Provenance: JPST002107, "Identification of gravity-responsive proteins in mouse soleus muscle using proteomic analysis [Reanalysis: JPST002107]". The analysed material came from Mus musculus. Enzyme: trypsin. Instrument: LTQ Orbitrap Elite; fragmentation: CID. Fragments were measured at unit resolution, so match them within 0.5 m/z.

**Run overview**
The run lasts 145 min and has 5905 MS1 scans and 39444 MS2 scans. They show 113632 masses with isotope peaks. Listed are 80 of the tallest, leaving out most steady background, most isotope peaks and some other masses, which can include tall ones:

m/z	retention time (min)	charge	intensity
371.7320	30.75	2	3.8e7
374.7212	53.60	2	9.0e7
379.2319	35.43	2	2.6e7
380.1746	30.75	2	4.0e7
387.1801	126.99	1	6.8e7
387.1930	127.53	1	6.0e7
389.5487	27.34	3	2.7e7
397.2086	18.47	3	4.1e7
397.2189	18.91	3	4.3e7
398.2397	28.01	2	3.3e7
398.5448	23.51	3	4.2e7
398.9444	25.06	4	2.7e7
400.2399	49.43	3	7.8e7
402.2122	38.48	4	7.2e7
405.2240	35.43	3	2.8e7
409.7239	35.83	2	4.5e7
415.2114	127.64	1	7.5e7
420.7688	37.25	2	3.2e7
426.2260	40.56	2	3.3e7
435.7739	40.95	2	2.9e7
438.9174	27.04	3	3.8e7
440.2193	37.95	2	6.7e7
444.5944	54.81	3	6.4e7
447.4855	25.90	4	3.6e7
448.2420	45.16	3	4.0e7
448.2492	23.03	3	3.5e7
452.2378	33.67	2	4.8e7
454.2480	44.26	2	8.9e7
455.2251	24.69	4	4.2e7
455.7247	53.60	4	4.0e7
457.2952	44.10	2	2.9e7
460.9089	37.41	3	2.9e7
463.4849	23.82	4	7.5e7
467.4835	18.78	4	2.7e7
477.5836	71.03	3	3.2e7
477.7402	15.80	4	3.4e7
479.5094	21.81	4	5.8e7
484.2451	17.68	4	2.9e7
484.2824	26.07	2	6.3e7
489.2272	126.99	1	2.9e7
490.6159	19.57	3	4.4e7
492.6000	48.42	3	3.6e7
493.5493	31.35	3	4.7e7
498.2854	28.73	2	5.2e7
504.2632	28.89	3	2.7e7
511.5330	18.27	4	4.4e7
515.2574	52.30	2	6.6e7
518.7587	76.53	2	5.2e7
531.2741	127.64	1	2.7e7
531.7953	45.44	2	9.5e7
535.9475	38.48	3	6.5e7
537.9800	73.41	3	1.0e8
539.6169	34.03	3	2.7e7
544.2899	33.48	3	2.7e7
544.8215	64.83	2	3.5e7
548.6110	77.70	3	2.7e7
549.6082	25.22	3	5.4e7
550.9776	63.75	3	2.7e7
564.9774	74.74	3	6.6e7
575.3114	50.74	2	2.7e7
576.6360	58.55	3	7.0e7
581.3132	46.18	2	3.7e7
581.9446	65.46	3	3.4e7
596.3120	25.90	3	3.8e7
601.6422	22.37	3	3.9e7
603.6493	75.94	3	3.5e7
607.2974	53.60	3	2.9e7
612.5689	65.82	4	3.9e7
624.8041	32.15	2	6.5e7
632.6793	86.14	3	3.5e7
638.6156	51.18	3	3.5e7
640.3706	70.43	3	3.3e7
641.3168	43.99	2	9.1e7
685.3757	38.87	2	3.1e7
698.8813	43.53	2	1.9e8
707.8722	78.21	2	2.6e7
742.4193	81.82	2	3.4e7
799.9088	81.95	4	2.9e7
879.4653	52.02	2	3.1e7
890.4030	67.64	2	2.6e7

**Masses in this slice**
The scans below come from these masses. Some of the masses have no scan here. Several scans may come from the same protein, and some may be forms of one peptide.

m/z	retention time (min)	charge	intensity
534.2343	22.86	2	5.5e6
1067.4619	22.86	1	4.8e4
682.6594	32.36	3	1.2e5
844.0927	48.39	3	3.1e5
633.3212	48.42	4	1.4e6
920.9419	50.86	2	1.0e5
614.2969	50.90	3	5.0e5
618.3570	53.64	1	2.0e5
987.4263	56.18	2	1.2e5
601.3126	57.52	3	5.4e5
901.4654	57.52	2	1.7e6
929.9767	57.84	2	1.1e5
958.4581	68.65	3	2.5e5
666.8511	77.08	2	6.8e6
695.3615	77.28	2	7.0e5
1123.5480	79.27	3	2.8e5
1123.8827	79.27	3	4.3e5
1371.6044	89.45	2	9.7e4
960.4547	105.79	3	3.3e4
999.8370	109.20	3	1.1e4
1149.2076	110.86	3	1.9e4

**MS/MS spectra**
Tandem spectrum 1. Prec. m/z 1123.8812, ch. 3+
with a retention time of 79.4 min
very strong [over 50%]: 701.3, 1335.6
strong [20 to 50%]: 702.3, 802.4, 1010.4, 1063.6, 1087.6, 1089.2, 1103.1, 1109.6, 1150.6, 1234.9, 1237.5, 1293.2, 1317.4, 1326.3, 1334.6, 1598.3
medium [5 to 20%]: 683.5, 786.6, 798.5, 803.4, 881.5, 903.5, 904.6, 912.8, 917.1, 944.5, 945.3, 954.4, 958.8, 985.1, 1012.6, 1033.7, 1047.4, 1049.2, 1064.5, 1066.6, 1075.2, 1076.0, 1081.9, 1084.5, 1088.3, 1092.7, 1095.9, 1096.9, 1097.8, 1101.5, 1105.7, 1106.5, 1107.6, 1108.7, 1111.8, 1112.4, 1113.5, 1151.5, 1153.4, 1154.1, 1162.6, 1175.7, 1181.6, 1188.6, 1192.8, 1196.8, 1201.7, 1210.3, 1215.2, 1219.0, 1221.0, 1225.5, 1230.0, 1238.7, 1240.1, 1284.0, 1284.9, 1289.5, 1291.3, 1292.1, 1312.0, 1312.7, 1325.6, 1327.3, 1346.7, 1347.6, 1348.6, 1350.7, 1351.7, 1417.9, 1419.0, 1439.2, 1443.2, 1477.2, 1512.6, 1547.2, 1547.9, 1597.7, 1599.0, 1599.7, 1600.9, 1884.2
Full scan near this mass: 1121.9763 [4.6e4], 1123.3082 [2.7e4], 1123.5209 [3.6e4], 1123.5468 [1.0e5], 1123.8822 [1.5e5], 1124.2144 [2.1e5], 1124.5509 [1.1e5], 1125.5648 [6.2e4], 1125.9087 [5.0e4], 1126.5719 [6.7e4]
First choice: SAVLISSKPGC[+57.0215]FVAGADINMLSSC[+57.0215]TTPQEATR isolated at M+1
Reliability: 90%
Competing matches: nothing close
Source protein: Trifunctional enzyme subunit alpha, mitochondrial (Hadha, Q8BMS1)
Fragment annotation:
701.3	y6
702.3	y6 M+1
786.6	b8
798.5	y14++
802.4	y7
803.4	y7 M+1
903.5	y8
904.6	y8 M+1
944.5	b19++
1010.4	b20++
1063.6	y9
1064.5	y9 M+1
1066.6	b21++
1150.6	y10
1215.2	y22++
1237.5	y11
1238.7	y11 M+1
1292.1	y24++
1325.6	b26-H2O++
1334.6	b26++
1346.7	b13
1347.6	b13 M+1
1350.7	y12
1351.7	y12 M+1
1417.9	b14
1443.2	y27++
1597.7	b31++

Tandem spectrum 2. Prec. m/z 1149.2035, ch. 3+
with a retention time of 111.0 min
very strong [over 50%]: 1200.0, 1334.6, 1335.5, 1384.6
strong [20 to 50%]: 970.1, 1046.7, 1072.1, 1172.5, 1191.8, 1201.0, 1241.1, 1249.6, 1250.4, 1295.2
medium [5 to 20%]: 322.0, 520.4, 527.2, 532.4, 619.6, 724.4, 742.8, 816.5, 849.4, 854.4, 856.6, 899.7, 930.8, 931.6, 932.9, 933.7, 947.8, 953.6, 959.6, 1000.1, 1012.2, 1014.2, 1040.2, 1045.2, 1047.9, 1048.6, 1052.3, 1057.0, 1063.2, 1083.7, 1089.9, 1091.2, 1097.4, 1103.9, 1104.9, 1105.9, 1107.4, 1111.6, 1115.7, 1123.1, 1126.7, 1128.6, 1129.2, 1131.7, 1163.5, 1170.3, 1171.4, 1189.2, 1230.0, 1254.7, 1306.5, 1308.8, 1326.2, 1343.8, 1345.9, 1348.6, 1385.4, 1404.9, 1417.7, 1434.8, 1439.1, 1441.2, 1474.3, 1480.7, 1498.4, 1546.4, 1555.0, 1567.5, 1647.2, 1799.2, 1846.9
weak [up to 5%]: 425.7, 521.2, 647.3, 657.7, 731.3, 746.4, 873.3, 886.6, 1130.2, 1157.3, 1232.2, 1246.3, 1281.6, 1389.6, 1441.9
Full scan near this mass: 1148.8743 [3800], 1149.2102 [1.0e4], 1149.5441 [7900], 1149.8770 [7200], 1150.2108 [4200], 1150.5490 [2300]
First choice: SSYLNIVGLVGSIDN[+0.9840]DFC[+57.0215]GTDM[+15.9949]TIGTDSALHR
Reliability: 60%
Competing matches: SSYLN[+0.9840]IVGLVGSIDNDFC[+57.0215]GTDM[+15.9949]TIGTDSALHR, 5%
The doubt is over which residue is modified.
Source protein: ATP-dependent 6-phosphofructokinase, muscle type (Pfkm, P47857), if the peptide is right
Fragment annotation under the best match:
899.7	y16++
1014.2	y18++
1046.7	b10
1047.9	b10 M+1
1063.2	y19-H2O++
1072.1	y19++
1091.2	y30+++
1128.6	y20++
1172.5	y21++
1230.0	b23-H2O++
1241.1	y23-H2O++
1250.4	y23++
1295.2	b24++
1306.5	y24++
1326.2	y25-H2O++
1335.5	y25++
1384.6	y26++
1441.2	y27++
1498.4	y28++
1555.0	y29++

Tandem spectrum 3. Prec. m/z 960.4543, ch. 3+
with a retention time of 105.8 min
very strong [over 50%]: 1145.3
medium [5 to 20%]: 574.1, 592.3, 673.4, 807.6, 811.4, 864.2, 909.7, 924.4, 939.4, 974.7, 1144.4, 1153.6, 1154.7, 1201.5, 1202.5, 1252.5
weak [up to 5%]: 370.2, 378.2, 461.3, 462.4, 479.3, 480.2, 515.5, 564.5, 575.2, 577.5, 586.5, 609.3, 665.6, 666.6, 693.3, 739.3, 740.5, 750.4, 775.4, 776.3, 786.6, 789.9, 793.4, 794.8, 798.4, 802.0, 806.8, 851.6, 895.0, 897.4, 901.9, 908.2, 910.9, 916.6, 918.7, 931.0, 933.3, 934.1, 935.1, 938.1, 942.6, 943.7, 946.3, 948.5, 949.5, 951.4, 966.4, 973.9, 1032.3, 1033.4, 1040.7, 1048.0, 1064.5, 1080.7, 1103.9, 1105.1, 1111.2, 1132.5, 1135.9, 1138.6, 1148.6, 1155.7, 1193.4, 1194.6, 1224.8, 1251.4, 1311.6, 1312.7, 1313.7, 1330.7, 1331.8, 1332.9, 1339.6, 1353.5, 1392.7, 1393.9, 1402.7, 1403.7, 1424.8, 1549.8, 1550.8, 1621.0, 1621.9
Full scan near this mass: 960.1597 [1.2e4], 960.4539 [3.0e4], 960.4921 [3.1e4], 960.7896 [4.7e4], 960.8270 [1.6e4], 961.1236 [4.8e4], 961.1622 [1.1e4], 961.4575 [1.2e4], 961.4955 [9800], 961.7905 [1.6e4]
First choice: [+57.0215]-C[+57.0215]C[+57.0215]TLPEDQRLPC[+57.0215]VEDYLSAILNR
Reliability: 90%
Competing matches: nothing close
Source protein: Albumin (Alb, P07724)
Fragment annotation:
378.2	b2
461.3	b3-H2O
462.4	b3-H2O M+1
479.3	b3
592.3	b4
609.3	b9++
673.4	y6
775.4	y13++
786.6	y7
949.5	y8
1144.4	y19++
1201.5	y20++
1330.7	b10
1549.8	y13
1550.8	y13 M+1

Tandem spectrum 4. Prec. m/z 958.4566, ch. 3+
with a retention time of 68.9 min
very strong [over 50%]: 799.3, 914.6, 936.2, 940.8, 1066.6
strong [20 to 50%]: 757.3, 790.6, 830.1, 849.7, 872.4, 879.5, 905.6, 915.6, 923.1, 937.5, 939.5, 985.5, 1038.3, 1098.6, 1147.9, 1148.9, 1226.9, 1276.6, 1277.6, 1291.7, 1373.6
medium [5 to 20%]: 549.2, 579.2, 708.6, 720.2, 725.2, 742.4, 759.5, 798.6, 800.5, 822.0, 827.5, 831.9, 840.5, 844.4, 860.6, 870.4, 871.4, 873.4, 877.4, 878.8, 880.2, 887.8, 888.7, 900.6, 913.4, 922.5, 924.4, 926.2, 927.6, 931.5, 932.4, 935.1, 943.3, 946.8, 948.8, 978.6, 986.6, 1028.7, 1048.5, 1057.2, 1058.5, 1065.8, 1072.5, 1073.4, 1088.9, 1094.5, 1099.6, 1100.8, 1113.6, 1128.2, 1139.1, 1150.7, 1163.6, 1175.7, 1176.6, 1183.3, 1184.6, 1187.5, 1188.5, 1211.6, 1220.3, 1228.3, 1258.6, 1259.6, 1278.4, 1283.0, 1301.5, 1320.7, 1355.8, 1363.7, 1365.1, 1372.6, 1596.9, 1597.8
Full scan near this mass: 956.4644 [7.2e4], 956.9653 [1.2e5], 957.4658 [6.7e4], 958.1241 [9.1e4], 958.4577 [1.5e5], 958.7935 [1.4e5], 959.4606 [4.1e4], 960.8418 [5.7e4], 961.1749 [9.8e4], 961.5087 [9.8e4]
First choice: KYESAYGTQFTPC[+57.0215]QLLLDHANNSSK isolated at M+1
Reliability: 60%
Competing matches: KYESAYGTQ[+0.9840]FTPC[+57.0215]QLLLDHANNSSK, 15%; KYESAYGTQFTPC[+57.0215]Q[+0.9840]LLLDHANNSSK, 10%
Source protein: Trifunctional enzyme subunit alpha, mitochondrial (Hadha, Q8BMS1)
Fragment annotation under the best match:
549.2	y5
579.2	b5
725.2	b6-NH3
742.4	b6
757.3	y7
799.3	b7 or y14++
849.7	y15++
872.4	y8
873.4	y8 M+1
878.8	b15-H2O++
923.1	y16++
985.5	y9
986.6	y9 M+1
1058.5	b18++
1098.6	y10
1099.6	y10 M+1
1147.9	y20++
1183.3	y21++
1211.6	y11
1226.9	y22++
1258.6	b11-H2O
1276.6	b11 or b22++
1363.7	b24++ or y24-H2O++
1372.6	y24++
1373.6	b12
1596.9	y14
1597.8	y14 M+1

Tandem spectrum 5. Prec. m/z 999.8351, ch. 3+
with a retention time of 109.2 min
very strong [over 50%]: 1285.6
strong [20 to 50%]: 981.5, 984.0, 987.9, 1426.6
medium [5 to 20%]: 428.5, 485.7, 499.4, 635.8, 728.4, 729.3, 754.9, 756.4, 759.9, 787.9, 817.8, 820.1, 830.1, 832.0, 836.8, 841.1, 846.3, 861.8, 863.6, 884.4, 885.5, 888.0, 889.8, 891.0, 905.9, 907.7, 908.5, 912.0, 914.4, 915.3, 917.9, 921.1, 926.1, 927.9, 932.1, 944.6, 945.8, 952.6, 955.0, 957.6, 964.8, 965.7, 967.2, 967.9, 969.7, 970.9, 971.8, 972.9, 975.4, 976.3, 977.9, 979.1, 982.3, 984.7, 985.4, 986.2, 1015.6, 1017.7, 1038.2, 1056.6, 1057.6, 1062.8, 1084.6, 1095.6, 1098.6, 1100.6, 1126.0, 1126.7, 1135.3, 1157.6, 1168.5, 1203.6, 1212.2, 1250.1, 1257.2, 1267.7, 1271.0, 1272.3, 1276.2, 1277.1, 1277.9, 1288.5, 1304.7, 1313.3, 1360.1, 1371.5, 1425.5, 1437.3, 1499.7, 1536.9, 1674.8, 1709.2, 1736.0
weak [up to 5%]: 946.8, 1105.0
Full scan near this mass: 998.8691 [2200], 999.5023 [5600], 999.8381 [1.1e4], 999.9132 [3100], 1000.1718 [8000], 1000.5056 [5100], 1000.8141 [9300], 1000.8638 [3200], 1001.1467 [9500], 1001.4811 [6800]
First choice: SKIVEFLQ[+0.9840]SFDEITAMTGDGVNDAPALK
Reliability: 40%
Competing matches: SKIVEFLQSFDEITAMTGDGVNDAPALK isolated at M+1, 35%
The extra dalton could be deamidation or an isotope peak.
Source protein: Sarcoplasmic/endoplasmic reticulum calcium ATPase 2 (Atp2a2, O55143), if the peptide is right
Fragment annotation under the best match:
428.5	y4 or b4
499.4	y5
728.4	y7
820.1	b14++
884.4	y9
885.5	y9 M+1
921.1	b16++
971.8	b17++
981.5	y10-H2O
1015.6	b9-H2O
1017.7	y20-H2O++
1056.6	y11
1126.7	b21-H2O++
1157.6	y12
1212.2	y23-H2O++
1250.1	b23++
1267.7	a11
1285.6	y24++ or b24++
1288.5	y13
1426.6	b27++

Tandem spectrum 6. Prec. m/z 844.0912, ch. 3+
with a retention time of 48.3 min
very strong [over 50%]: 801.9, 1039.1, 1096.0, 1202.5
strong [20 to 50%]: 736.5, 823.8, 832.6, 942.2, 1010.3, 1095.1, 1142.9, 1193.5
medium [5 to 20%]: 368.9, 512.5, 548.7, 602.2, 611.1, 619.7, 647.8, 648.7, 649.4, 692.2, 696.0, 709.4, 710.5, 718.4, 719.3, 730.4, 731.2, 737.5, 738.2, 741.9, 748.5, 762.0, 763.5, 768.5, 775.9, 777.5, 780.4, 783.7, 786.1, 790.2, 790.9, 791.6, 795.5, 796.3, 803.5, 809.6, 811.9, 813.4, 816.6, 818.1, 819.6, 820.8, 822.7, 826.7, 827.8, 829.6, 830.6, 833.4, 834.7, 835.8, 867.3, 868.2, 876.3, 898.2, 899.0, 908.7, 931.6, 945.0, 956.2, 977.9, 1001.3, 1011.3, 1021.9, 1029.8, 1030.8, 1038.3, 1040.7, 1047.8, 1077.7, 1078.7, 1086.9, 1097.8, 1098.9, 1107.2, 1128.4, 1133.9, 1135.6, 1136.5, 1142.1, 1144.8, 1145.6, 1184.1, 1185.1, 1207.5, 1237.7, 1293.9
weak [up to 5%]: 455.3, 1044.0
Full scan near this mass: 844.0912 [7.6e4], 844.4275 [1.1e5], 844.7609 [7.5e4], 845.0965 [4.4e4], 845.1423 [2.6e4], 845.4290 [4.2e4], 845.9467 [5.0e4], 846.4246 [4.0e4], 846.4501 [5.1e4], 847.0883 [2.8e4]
First choice: KNVLGHMQQGGSPTPFDRNFATK
Reliability: 99%
Competing matches: nothing close
Source protein: ATP-dependent 6-phosphofructokinase, muscle type (Pfkm, P47857)
Fragment annotation:
455.3	b4
512.5	b5
619.7	b12++
647.8	y11++
649.4	b6
736.5	y6
737.5	y6 M+1
763.5	b7-NH3 or y21+++
780.4	b7
801.9	y22+++
811.9	y15++
898.2	b17++
908.7	b8
1010.3	y18++
1095.1	y20++
1142.1	b21++
1144.8	y21++
1237.7	b12

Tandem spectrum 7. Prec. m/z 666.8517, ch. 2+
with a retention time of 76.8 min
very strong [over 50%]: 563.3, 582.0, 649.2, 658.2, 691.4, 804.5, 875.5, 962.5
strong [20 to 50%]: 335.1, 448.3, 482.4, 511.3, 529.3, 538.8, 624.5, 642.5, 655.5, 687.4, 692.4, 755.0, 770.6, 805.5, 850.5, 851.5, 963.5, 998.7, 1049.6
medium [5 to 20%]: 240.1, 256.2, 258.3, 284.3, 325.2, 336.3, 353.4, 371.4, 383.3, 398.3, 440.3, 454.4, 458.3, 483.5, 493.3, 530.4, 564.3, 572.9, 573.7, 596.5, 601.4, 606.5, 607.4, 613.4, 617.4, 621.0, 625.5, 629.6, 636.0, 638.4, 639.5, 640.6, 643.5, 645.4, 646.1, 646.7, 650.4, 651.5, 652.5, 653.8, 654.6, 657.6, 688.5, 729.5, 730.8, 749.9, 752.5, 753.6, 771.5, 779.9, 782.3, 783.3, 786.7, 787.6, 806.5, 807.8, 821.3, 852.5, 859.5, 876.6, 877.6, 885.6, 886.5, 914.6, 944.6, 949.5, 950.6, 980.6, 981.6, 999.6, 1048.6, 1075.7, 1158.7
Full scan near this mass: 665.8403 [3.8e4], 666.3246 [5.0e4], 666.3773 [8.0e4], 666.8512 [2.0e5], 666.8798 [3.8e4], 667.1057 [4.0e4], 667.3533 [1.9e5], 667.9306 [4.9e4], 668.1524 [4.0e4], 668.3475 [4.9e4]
First choice: GLSLSALQDLC[+57.0215]R
Reliability: 99%
Competing matches: nothing close
Source protein: Troponin I, slow skeletal muscle (Tnni1, Q9WUZ5)
Fragment annotation:
258.3	b3
335.1	y2
371.4	b4
440.3	b5-H2O
448.3	y3
458.3	b5
511.3	b6-H2O
529.3	b6
530.4	b6 M+1
563.3	y4
564.3	y4 M+1
582.0	y10++
638.4	y11++
642.5	b7
643.5	b7 M+1
658.2	precursor-H2O++
691.4	y5
692.4	y5 M+1
752.5	b8-H2O
770.6	b8
771.5	b8 M+1
804.5	y6
805.5	y6 M+1
875.5	y7
876.6	y7 M+1
885.6	b9
944.6	y8-H2O
962.5	y8
963.5	y8 M+1
980.6	b10-H2O
998.7	b10
999.6	b10 M+1
1075.7	y9
1158.7	b11

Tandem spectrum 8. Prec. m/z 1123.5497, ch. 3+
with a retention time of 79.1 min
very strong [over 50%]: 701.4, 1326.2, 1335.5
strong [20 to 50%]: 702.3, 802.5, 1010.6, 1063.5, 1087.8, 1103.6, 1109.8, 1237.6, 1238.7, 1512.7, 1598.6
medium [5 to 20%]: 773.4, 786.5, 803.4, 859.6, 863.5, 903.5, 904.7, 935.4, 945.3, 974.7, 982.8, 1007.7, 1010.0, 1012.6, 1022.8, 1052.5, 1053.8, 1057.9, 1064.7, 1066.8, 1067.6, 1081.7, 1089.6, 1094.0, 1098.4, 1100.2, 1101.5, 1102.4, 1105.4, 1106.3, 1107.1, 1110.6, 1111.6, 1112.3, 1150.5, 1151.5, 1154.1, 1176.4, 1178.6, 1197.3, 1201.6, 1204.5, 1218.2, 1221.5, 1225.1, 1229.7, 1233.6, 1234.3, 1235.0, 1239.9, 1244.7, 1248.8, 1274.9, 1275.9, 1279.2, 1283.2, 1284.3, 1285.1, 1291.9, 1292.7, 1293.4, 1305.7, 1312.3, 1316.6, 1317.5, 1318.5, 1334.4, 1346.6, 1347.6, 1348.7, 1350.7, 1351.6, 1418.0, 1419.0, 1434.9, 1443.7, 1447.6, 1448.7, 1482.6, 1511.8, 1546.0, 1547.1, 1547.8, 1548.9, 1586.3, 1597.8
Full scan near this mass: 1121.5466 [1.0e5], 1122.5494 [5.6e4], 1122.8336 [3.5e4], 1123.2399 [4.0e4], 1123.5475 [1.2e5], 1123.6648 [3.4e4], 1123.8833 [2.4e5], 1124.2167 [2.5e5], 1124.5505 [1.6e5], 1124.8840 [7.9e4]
First choice: SAVLISSKPGC[+57.0215]FVAGADINMLSSC[+57.0215]TTPQEATR
Reliability: 99%
Competing matches: nothing close
Source protein: Trifunctional enzyme subunit alpha, mitochondrial (Hadha, Q8BMS1)
Fragment annotation:
701.4	y6
702.3	y6 M+1
773.4	b16++
786.5	b8
802.5	y7
803.4	y7 M+1
903.5	y8
1010.0	b20++
1063.5	y9
1064.7	y9 M+1
1066.8	b21++
1150.5	y10
1151.5	y10 M+1
1229.7	b12-H2O
1233.6	b24++
1237.6	y11
1238.7	y11 M+1
1284.3	b25++
1350.7	y12
1511.8	b29++
1546.0	b16
1547.1	b16 M+1
1597.8	b31++

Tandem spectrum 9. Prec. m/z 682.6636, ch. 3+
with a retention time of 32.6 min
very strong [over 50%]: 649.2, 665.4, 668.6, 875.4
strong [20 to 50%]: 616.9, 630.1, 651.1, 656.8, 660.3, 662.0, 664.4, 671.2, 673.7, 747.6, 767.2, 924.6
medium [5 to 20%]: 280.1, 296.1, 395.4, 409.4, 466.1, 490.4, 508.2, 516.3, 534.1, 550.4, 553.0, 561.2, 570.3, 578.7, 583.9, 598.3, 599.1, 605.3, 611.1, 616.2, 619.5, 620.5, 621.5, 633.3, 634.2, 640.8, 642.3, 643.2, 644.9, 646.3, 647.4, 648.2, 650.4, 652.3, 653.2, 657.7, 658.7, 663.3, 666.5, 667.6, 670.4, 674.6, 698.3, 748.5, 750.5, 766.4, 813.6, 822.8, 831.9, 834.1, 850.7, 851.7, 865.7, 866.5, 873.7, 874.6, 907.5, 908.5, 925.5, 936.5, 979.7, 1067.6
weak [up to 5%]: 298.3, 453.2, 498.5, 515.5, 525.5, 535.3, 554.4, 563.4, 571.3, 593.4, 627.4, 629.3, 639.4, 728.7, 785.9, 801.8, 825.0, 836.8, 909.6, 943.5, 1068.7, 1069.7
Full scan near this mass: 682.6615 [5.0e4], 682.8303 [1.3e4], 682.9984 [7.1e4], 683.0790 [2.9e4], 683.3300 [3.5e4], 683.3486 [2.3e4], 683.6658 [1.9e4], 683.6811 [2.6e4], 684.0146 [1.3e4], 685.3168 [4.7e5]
First choice: TPVSEHVTKC[+57.0215]C[+57.0215]SGSLVER
Reliability: 99%
Competing matches: nothing close
Source protein: Albumin (Alb, P07724)
Fragment annotation:
280.1	b3-H2O
298.3	b3
466.1	y12+++
516.3	y4
534.1	y9++
570.3	b10++
583.9	y15+++
598.3	y10++
616.9	y16+++
633.3	b6-H2O
634.2	b6-H2O M+1
643.2	y6-NH3 or y17-H2O+++
649.2	y11++ or y17+++
651.1	b6
652.3	b6 M+1
660.3	y6
698.3	y12++
747.6	y7
748.5	y7 M+1
767.2	y13++
907.5	y8
908.5	y8 M+1
924.6	y16++
1067.6	y9
1068.7	y9 M+1

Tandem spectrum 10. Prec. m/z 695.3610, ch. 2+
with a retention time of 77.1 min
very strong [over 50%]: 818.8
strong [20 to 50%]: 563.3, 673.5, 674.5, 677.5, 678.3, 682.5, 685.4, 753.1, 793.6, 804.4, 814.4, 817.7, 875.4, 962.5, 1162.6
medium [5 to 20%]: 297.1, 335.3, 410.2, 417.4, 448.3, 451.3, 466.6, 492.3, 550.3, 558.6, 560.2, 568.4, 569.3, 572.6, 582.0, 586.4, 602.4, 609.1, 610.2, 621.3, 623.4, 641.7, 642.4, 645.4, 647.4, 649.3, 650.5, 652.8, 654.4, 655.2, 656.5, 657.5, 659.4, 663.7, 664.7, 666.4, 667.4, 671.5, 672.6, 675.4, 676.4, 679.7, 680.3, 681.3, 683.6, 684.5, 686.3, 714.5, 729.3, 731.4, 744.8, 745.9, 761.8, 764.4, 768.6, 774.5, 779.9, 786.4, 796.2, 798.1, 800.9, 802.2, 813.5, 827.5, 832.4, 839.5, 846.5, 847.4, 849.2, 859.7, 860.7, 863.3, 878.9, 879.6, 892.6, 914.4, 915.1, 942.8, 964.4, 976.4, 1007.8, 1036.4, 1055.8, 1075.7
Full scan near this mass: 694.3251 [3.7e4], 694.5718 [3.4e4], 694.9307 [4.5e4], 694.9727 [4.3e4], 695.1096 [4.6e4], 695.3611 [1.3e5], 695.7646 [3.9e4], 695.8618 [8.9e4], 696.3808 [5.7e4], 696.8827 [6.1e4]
Relative to scan 7, this peptide measures about 57.02 Da heavier. Shared peaks include scan 7's y2, y3, y4, y6, y7, y8, y9 and y10++. Moved by the same mass: that scan's b6 to 586.4, b8 to 827.5.
First choice: [+57.0215]-GLSLSALQDLC[+57.0215]R
Reliability: 60%
Competing matches: nothing close
Source protein: Troponin I, slow skeletal muscle (Tnni1, Q9WUZ5), if the peptide is right
Fragment annotation:
297.1	b3-H2O
335.3	y2
410.2	b4-H2O
448.3	y3
563.3	y4
568.4	b6-H2O
582.0	y10++
586.4	b6
786.4	y6-H2O
804.4	y6
827.5	b8
875.4	y7
962.5	y8
1075.7	y9
1162.6	y10

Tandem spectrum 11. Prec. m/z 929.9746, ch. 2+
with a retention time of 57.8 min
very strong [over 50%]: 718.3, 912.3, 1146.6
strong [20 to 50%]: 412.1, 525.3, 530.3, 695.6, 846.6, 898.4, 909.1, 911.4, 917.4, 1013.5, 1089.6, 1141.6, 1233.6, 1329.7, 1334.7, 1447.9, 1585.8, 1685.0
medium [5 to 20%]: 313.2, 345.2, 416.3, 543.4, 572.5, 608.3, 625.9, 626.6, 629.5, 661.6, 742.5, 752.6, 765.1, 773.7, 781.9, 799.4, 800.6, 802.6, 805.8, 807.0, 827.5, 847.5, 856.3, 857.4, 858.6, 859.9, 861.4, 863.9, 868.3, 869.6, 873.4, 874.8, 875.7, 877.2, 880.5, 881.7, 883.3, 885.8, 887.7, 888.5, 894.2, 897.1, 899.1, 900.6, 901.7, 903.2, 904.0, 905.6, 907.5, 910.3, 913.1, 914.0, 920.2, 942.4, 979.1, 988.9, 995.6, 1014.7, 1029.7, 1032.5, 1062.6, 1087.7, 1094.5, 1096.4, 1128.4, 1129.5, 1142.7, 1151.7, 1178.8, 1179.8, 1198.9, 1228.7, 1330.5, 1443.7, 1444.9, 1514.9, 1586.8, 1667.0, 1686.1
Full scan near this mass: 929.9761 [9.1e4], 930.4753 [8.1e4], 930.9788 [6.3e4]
First choice: [+57.0215]-AIAVLTSGGDAQGMNAAVR
Reliability: 75%
Competing matches: nothing close
Source protein: ATP-dependent 6-phosphofructokinase, muscle type (Pfkm, P47857), if the peptide is right
Fragment annotation:
313.2	b3
345.2	y3
416.3	y4
525.3	b5
530.3	y5
608.3	b6-H2O
718.3	y7
742.5	a8
827.5	b9
846.6	y8
847.5	y8 M+1
917.4	y9
942.4	b10
995.6	b11-H2O
1013.5	b11
1014.7	b11 M+1
1032.5	y10
1089.6	y11
1141.6	b12
1142.7	b12 M+1
1146.6	y12
1233.6	y13
1329.7	b14
1334.7	y14
1443.7	b15
1444.9	b15 M+1
1514.9	b16
1585.8	b17
1586.8	b17 M+1
1685.0	b18
1686.1	b18 M+1

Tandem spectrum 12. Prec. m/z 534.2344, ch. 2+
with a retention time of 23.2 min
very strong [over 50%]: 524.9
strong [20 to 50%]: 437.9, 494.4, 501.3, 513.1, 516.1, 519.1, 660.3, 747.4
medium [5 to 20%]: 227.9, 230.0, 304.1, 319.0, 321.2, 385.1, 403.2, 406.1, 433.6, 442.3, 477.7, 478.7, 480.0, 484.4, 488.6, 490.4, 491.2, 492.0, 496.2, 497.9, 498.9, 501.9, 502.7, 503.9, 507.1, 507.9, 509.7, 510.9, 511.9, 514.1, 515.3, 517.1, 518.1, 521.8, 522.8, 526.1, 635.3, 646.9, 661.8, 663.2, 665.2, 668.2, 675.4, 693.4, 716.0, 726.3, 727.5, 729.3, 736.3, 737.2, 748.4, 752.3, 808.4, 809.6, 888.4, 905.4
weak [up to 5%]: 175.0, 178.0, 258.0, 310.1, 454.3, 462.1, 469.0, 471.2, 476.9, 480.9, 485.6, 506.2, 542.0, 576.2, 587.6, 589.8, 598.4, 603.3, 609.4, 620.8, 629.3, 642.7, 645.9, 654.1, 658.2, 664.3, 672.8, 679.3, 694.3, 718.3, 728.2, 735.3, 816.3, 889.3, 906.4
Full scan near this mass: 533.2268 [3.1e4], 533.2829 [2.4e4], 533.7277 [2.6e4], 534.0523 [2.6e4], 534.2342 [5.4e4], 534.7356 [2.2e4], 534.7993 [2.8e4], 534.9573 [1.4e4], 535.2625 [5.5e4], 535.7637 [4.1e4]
Against scan 9, the neutral mass is about 978.51 Da lighter. Shared peaks include that scan's y4, y6 and y7.
First choice: C[+57.0215]C[+57.0215]SGSLVER
Reliability: 99%
Competing matches: nothing close
Source protein: Albumin (Alb, P07724)
Fragment annotation:
175.0	y1
304.1	y2
385.1	y3-H2O
403.2	y3
516.1	y4
517.1	y4 M+1
524.9	precursor-H2O++
603.3	y5
660.3	y6
665.2	b6
729.3	y7-H2O
747.4	y7
748.4	y7 M+1

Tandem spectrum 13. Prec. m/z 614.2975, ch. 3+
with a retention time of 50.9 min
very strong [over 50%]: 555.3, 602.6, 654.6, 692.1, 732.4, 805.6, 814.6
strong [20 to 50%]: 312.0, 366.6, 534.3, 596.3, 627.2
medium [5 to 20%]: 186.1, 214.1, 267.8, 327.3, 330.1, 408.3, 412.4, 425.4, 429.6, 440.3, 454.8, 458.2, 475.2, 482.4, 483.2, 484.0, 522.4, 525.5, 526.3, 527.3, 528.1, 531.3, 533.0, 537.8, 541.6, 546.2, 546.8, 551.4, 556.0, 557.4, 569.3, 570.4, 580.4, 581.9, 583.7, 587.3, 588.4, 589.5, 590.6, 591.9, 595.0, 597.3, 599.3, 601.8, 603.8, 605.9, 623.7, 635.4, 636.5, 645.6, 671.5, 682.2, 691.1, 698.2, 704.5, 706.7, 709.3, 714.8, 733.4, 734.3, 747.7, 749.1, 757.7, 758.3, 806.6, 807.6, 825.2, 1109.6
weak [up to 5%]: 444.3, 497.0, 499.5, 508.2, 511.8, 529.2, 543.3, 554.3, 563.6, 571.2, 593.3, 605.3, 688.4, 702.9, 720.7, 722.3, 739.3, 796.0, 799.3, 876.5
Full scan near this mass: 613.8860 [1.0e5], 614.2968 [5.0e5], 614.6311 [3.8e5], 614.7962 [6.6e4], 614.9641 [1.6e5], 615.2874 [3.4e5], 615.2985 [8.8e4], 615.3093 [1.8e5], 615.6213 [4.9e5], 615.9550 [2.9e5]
First choice: NVLGHMQQGGSPTPFDR
Reliability: 99%
Competing matches: nothing close
Source protein: ATP-dependent 6-phosphofructokinase, muscle type (Pfkm, P47857)
Fragment annotation:
214.1	b2
327.3	b3
366.6	y6++
454.8	b8++
511.8	b10++
531.3	y10++
534.3	y4
555.3	b11++
595.0	b12-H2O++ or y11++
603.8	b12++
635.4	y5
645.6	b13-H2O++
654.6	b13++
702.9	b14++
732.4	y6
733.4	y6 M+1
749.1	y14-H2O++
757.7	y14++
805.6	y15-H2O++
814.6	y15++
876.5	y8
1109.6	b11

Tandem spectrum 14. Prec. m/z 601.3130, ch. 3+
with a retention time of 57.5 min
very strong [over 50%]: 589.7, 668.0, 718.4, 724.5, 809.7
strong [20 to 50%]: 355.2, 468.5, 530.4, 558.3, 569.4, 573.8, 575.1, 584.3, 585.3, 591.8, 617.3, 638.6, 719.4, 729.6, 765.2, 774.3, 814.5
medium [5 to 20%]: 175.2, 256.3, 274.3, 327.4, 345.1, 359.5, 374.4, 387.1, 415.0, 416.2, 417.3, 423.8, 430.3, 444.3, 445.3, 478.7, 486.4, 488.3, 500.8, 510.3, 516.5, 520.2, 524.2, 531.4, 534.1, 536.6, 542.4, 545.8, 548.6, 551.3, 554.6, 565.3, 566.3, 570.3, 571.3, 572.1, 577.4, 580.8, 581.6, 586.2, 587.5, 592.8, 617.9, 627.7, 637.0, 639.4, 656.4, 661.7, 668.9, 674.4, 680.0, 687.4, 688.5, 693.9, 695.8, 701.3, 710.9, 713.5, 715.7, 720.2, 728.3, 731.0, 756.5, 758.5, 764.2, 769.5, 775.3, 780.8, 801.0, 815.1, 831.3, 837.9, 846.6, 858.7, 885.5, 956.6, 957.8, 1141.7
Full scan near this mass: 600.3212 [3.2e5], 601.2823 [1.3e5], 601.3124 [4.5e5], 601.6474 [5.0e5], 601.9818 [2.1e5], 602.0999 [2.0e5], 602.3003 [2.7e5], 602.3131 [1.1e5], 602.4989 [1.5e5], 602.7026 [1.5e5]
First choice: AIAVLTSGGDAQGMNAAVR
Reliability: 99%
Competing matches: nothing close
Source protein: ATP-dependent 6-phosphofructokinase, muscle type (Pfkm, P47857)
Fragment annotation:
175.2	y1
256.3	b3 or y2-H2O
274.3	y2
345.1	y3
355.2	b4
416.2	y4
423.8	y8++
478.7	b11++
530.4	y5
531.4	y5 M+1
551.3	b6-H2O
569.4	b6
570.3	b6 M+1
571.3	b13++
573.8	y12++
617.3	y13++
637.0	b14++
656.4	b7
668.0	y14++
693.9	b15++
713.5	b8
718.4	y7
719.4	y7 M+1
724.5	y15++
729.6	b16++
765.2	b17++
774.3	y16++
809.7	y17++
814.5	b18++
846.6	y8
885.5	b10
956.6	b11
1141.7	b13

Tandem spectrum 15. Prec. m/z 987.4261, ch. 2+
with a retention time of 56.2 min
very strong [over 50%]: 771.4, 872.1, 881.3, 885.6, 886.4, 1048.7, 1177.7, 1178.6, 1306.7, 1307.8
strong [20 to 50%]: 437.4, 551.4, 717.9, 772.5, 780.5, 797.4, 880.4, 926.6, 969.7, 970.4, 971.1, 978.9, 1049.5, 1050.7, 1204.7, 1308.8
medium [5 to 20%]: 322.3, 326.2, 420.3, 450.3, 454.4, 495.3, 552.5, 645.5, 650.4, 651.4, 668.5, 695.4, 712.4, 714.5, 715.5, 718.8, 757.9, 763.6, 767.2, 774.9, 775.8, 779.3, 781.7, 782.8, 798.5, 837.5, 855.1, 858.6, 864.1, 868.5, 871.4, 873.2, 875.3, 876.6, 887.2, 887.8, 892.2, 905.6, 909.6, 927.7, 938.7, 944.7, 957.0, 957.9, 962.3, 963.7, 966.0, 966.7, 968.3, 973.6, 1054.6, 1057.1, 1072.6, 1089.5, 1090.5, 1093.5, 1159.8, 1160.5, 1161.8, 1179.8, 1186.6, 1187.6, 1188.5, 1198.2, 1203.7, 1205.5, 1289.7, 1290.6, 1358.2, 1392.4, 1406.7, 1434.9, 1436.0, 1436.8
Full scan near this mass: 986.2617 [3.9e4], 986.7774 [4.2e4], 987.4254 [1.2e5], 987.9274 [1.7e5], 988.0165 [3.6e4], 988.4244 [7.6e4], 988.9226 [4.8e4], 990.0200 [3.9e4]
First choice: no peptide assigned

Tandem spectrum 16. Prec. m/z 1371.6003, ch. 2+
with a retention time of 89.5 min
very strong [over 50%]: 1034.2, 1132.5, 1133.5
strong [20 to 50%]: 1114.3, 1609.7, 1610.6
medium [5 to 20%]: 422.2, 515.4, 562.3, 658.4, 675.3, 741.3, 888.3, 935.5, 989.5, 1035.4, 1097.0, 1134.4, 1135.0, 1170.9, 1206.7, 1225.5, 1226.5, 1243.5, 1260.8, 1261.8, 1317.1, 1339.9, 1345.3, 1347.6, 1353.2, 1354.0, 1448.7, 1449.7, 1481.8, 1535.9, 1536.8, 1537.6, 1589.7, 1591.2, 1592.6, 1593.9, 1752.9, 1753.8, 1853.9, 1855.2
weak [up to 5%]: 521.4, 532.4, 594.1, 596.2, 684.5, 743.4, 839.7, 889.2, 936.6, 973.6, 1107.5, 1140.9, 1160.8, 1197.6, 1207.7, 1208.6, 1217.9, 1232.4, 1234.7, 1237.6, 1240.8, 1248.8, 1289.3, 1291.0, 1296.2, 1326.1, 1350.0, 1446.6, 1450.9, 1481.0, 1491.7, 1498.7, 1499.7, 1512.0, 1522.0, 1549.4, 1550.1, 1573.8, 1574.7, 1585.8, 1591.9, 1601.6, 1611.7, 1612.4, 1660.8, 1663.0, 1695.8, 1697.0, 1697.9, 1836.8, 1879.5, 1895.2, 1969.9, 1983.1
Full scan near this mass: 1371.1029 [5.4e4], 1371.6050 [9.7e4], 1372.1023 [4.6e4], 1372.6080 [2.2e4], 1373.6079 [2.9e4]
First choice: LC[+57.0215]QLC[+57.0215]PGC[+57.0215]GC[+57.0215]SSTQPFFGYVGAFK isolated at M+1
Reliability: 90%
Competing matches: nothing close
Source protein: Serotransferrin (Tf, Q921I1)
Fragment annotation:
422.2	y4
515.4	b4
521.4	y5
658.4	b5-NH3
675.3	b5
684.5	y6
741.3	y7
888.3	y8
889.2	y8 M+1
989.5	b8
1034.2	y19++
1114.3	y20++
1132.5	y10
1133.5	y10 M+1
1206.7	b10
1207.7	b10 M+1
1225.5	y22-H2O++
1243.5	y11-NH3
1260.8	y11
1261.8	y11 M+1
1448.7	y13
1449.7	y13 M+1
1481.8	b13
1535.9	y14
1536.8	y14 M+1
1592.6	b14-NH3
1609.7	b14
1610.6	b14 M+1
1695.8	y15
1752.9	y16
1753.8	y16 M+1
1836.8	b16-NH3
1853.9	b16
1969.9	y18

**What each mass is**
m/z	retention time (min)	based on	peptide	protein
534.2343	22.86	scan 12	C[+57.0215]C[+57.0215]SGSLVER	Alb
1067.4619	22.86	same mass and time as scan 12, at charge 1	C[+57.0215]C[+57.0215]SGSLVER	Alb
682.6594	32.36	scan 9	TPVSEHVTKC[+57.0215]C[+57.0215]SGSLVER	Alb
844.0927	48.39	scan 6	KNVLGHMQQGGSPTPFDRNFATK	Pfkm
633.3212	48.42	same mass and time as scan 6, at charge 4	KNVLGHMQQGGSPTPFDRNFATK	Pfkm
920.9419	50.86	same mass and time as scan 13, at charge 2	NVLGHMQQGGSPTPFDR	Pfkm
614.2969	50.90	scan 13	NVLGHMQQGGSPTPFDR	Pfkm
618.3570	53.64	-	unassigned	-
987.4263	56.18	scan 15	unassigned	-
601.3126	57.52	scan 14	AIAVLTSGGDAQGMNAAVR	Pfkm
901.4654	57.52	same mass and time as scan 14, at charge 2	AIAVLTSGGDAQGMNAAVR	Pfkm
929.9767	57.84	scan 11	[+57.0215]-AIAVLTSGGDAQGMNAAVR (uncertain)	Pfkm, if the peptide is right
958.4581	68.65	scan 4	KYESAYGTQFTPC[+57.0215]QLLLDHANNSSK isolated at M+1 (modification uncertain)	Hadha
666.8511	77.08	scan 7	GLSLSALQDLC[+57.0215]R	Tnni1
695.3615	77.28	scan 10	[+57.0215]-GLSLSALQDLC[+57.0215]R (uncertain)	Tnni1, if the peptide is right
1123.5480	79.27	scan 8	SAVLISSKPGC[+57.0215]FVAGADINMLSSC[+57.0215]TTPQEATR	Hadha
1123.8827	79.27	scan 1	SAVLISSKPGC[+57.0215]FVAGADINMLSSC[+57.0215]TTPQEATR isolated at M+1	Hadha
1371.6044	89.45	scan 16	LC[+57.0215]QLC[+57.0215]PGC[+57.0215]GC[+57.0215]SSTQPFFGYVGAFK isolated at M+1	Tf
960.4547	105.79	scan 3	[+57.0215]-C[+57.0215]C[+57.0215]TLPEDQRLPC[+57.0215]VEDYLSAILNR	Alb
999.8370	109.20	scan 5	SKIVEFLQ[+0.9840]SFDEITAMTGDGVNDAPALK (only a guess)	Atp2a2, if the peptide is right
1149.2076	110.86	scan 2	SSYLNIVGLVGSIDN[+0.9840]DFC[+57.0215]GTDM[+15.9949]TIGTDSALHR (uncertain)	Pfkm, if the peptide is right

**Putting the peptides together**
- Scans 1, 4 and 8: 2 peptides of Trifunctional enzyme subunit alpha, mitochondrial (Hadha, Q8BMS1). These scans cover residues 87-118 and 735-759 of its 763 residues.
- Scans 3, 9 and 12: 3 peptides of Albumin (Alb, P07724). These scans cover residues 461-483 and 491-508 of its 608 residues.
- Scans 6, 13 and 14: 3 peptides of ATP-dependent 6-phosphofructokinase, muscle type (Pfkm, P47857). These scans cover residues 17-35 and 656-678 of its 780 residues. Scans 2 and 11 may belong here too.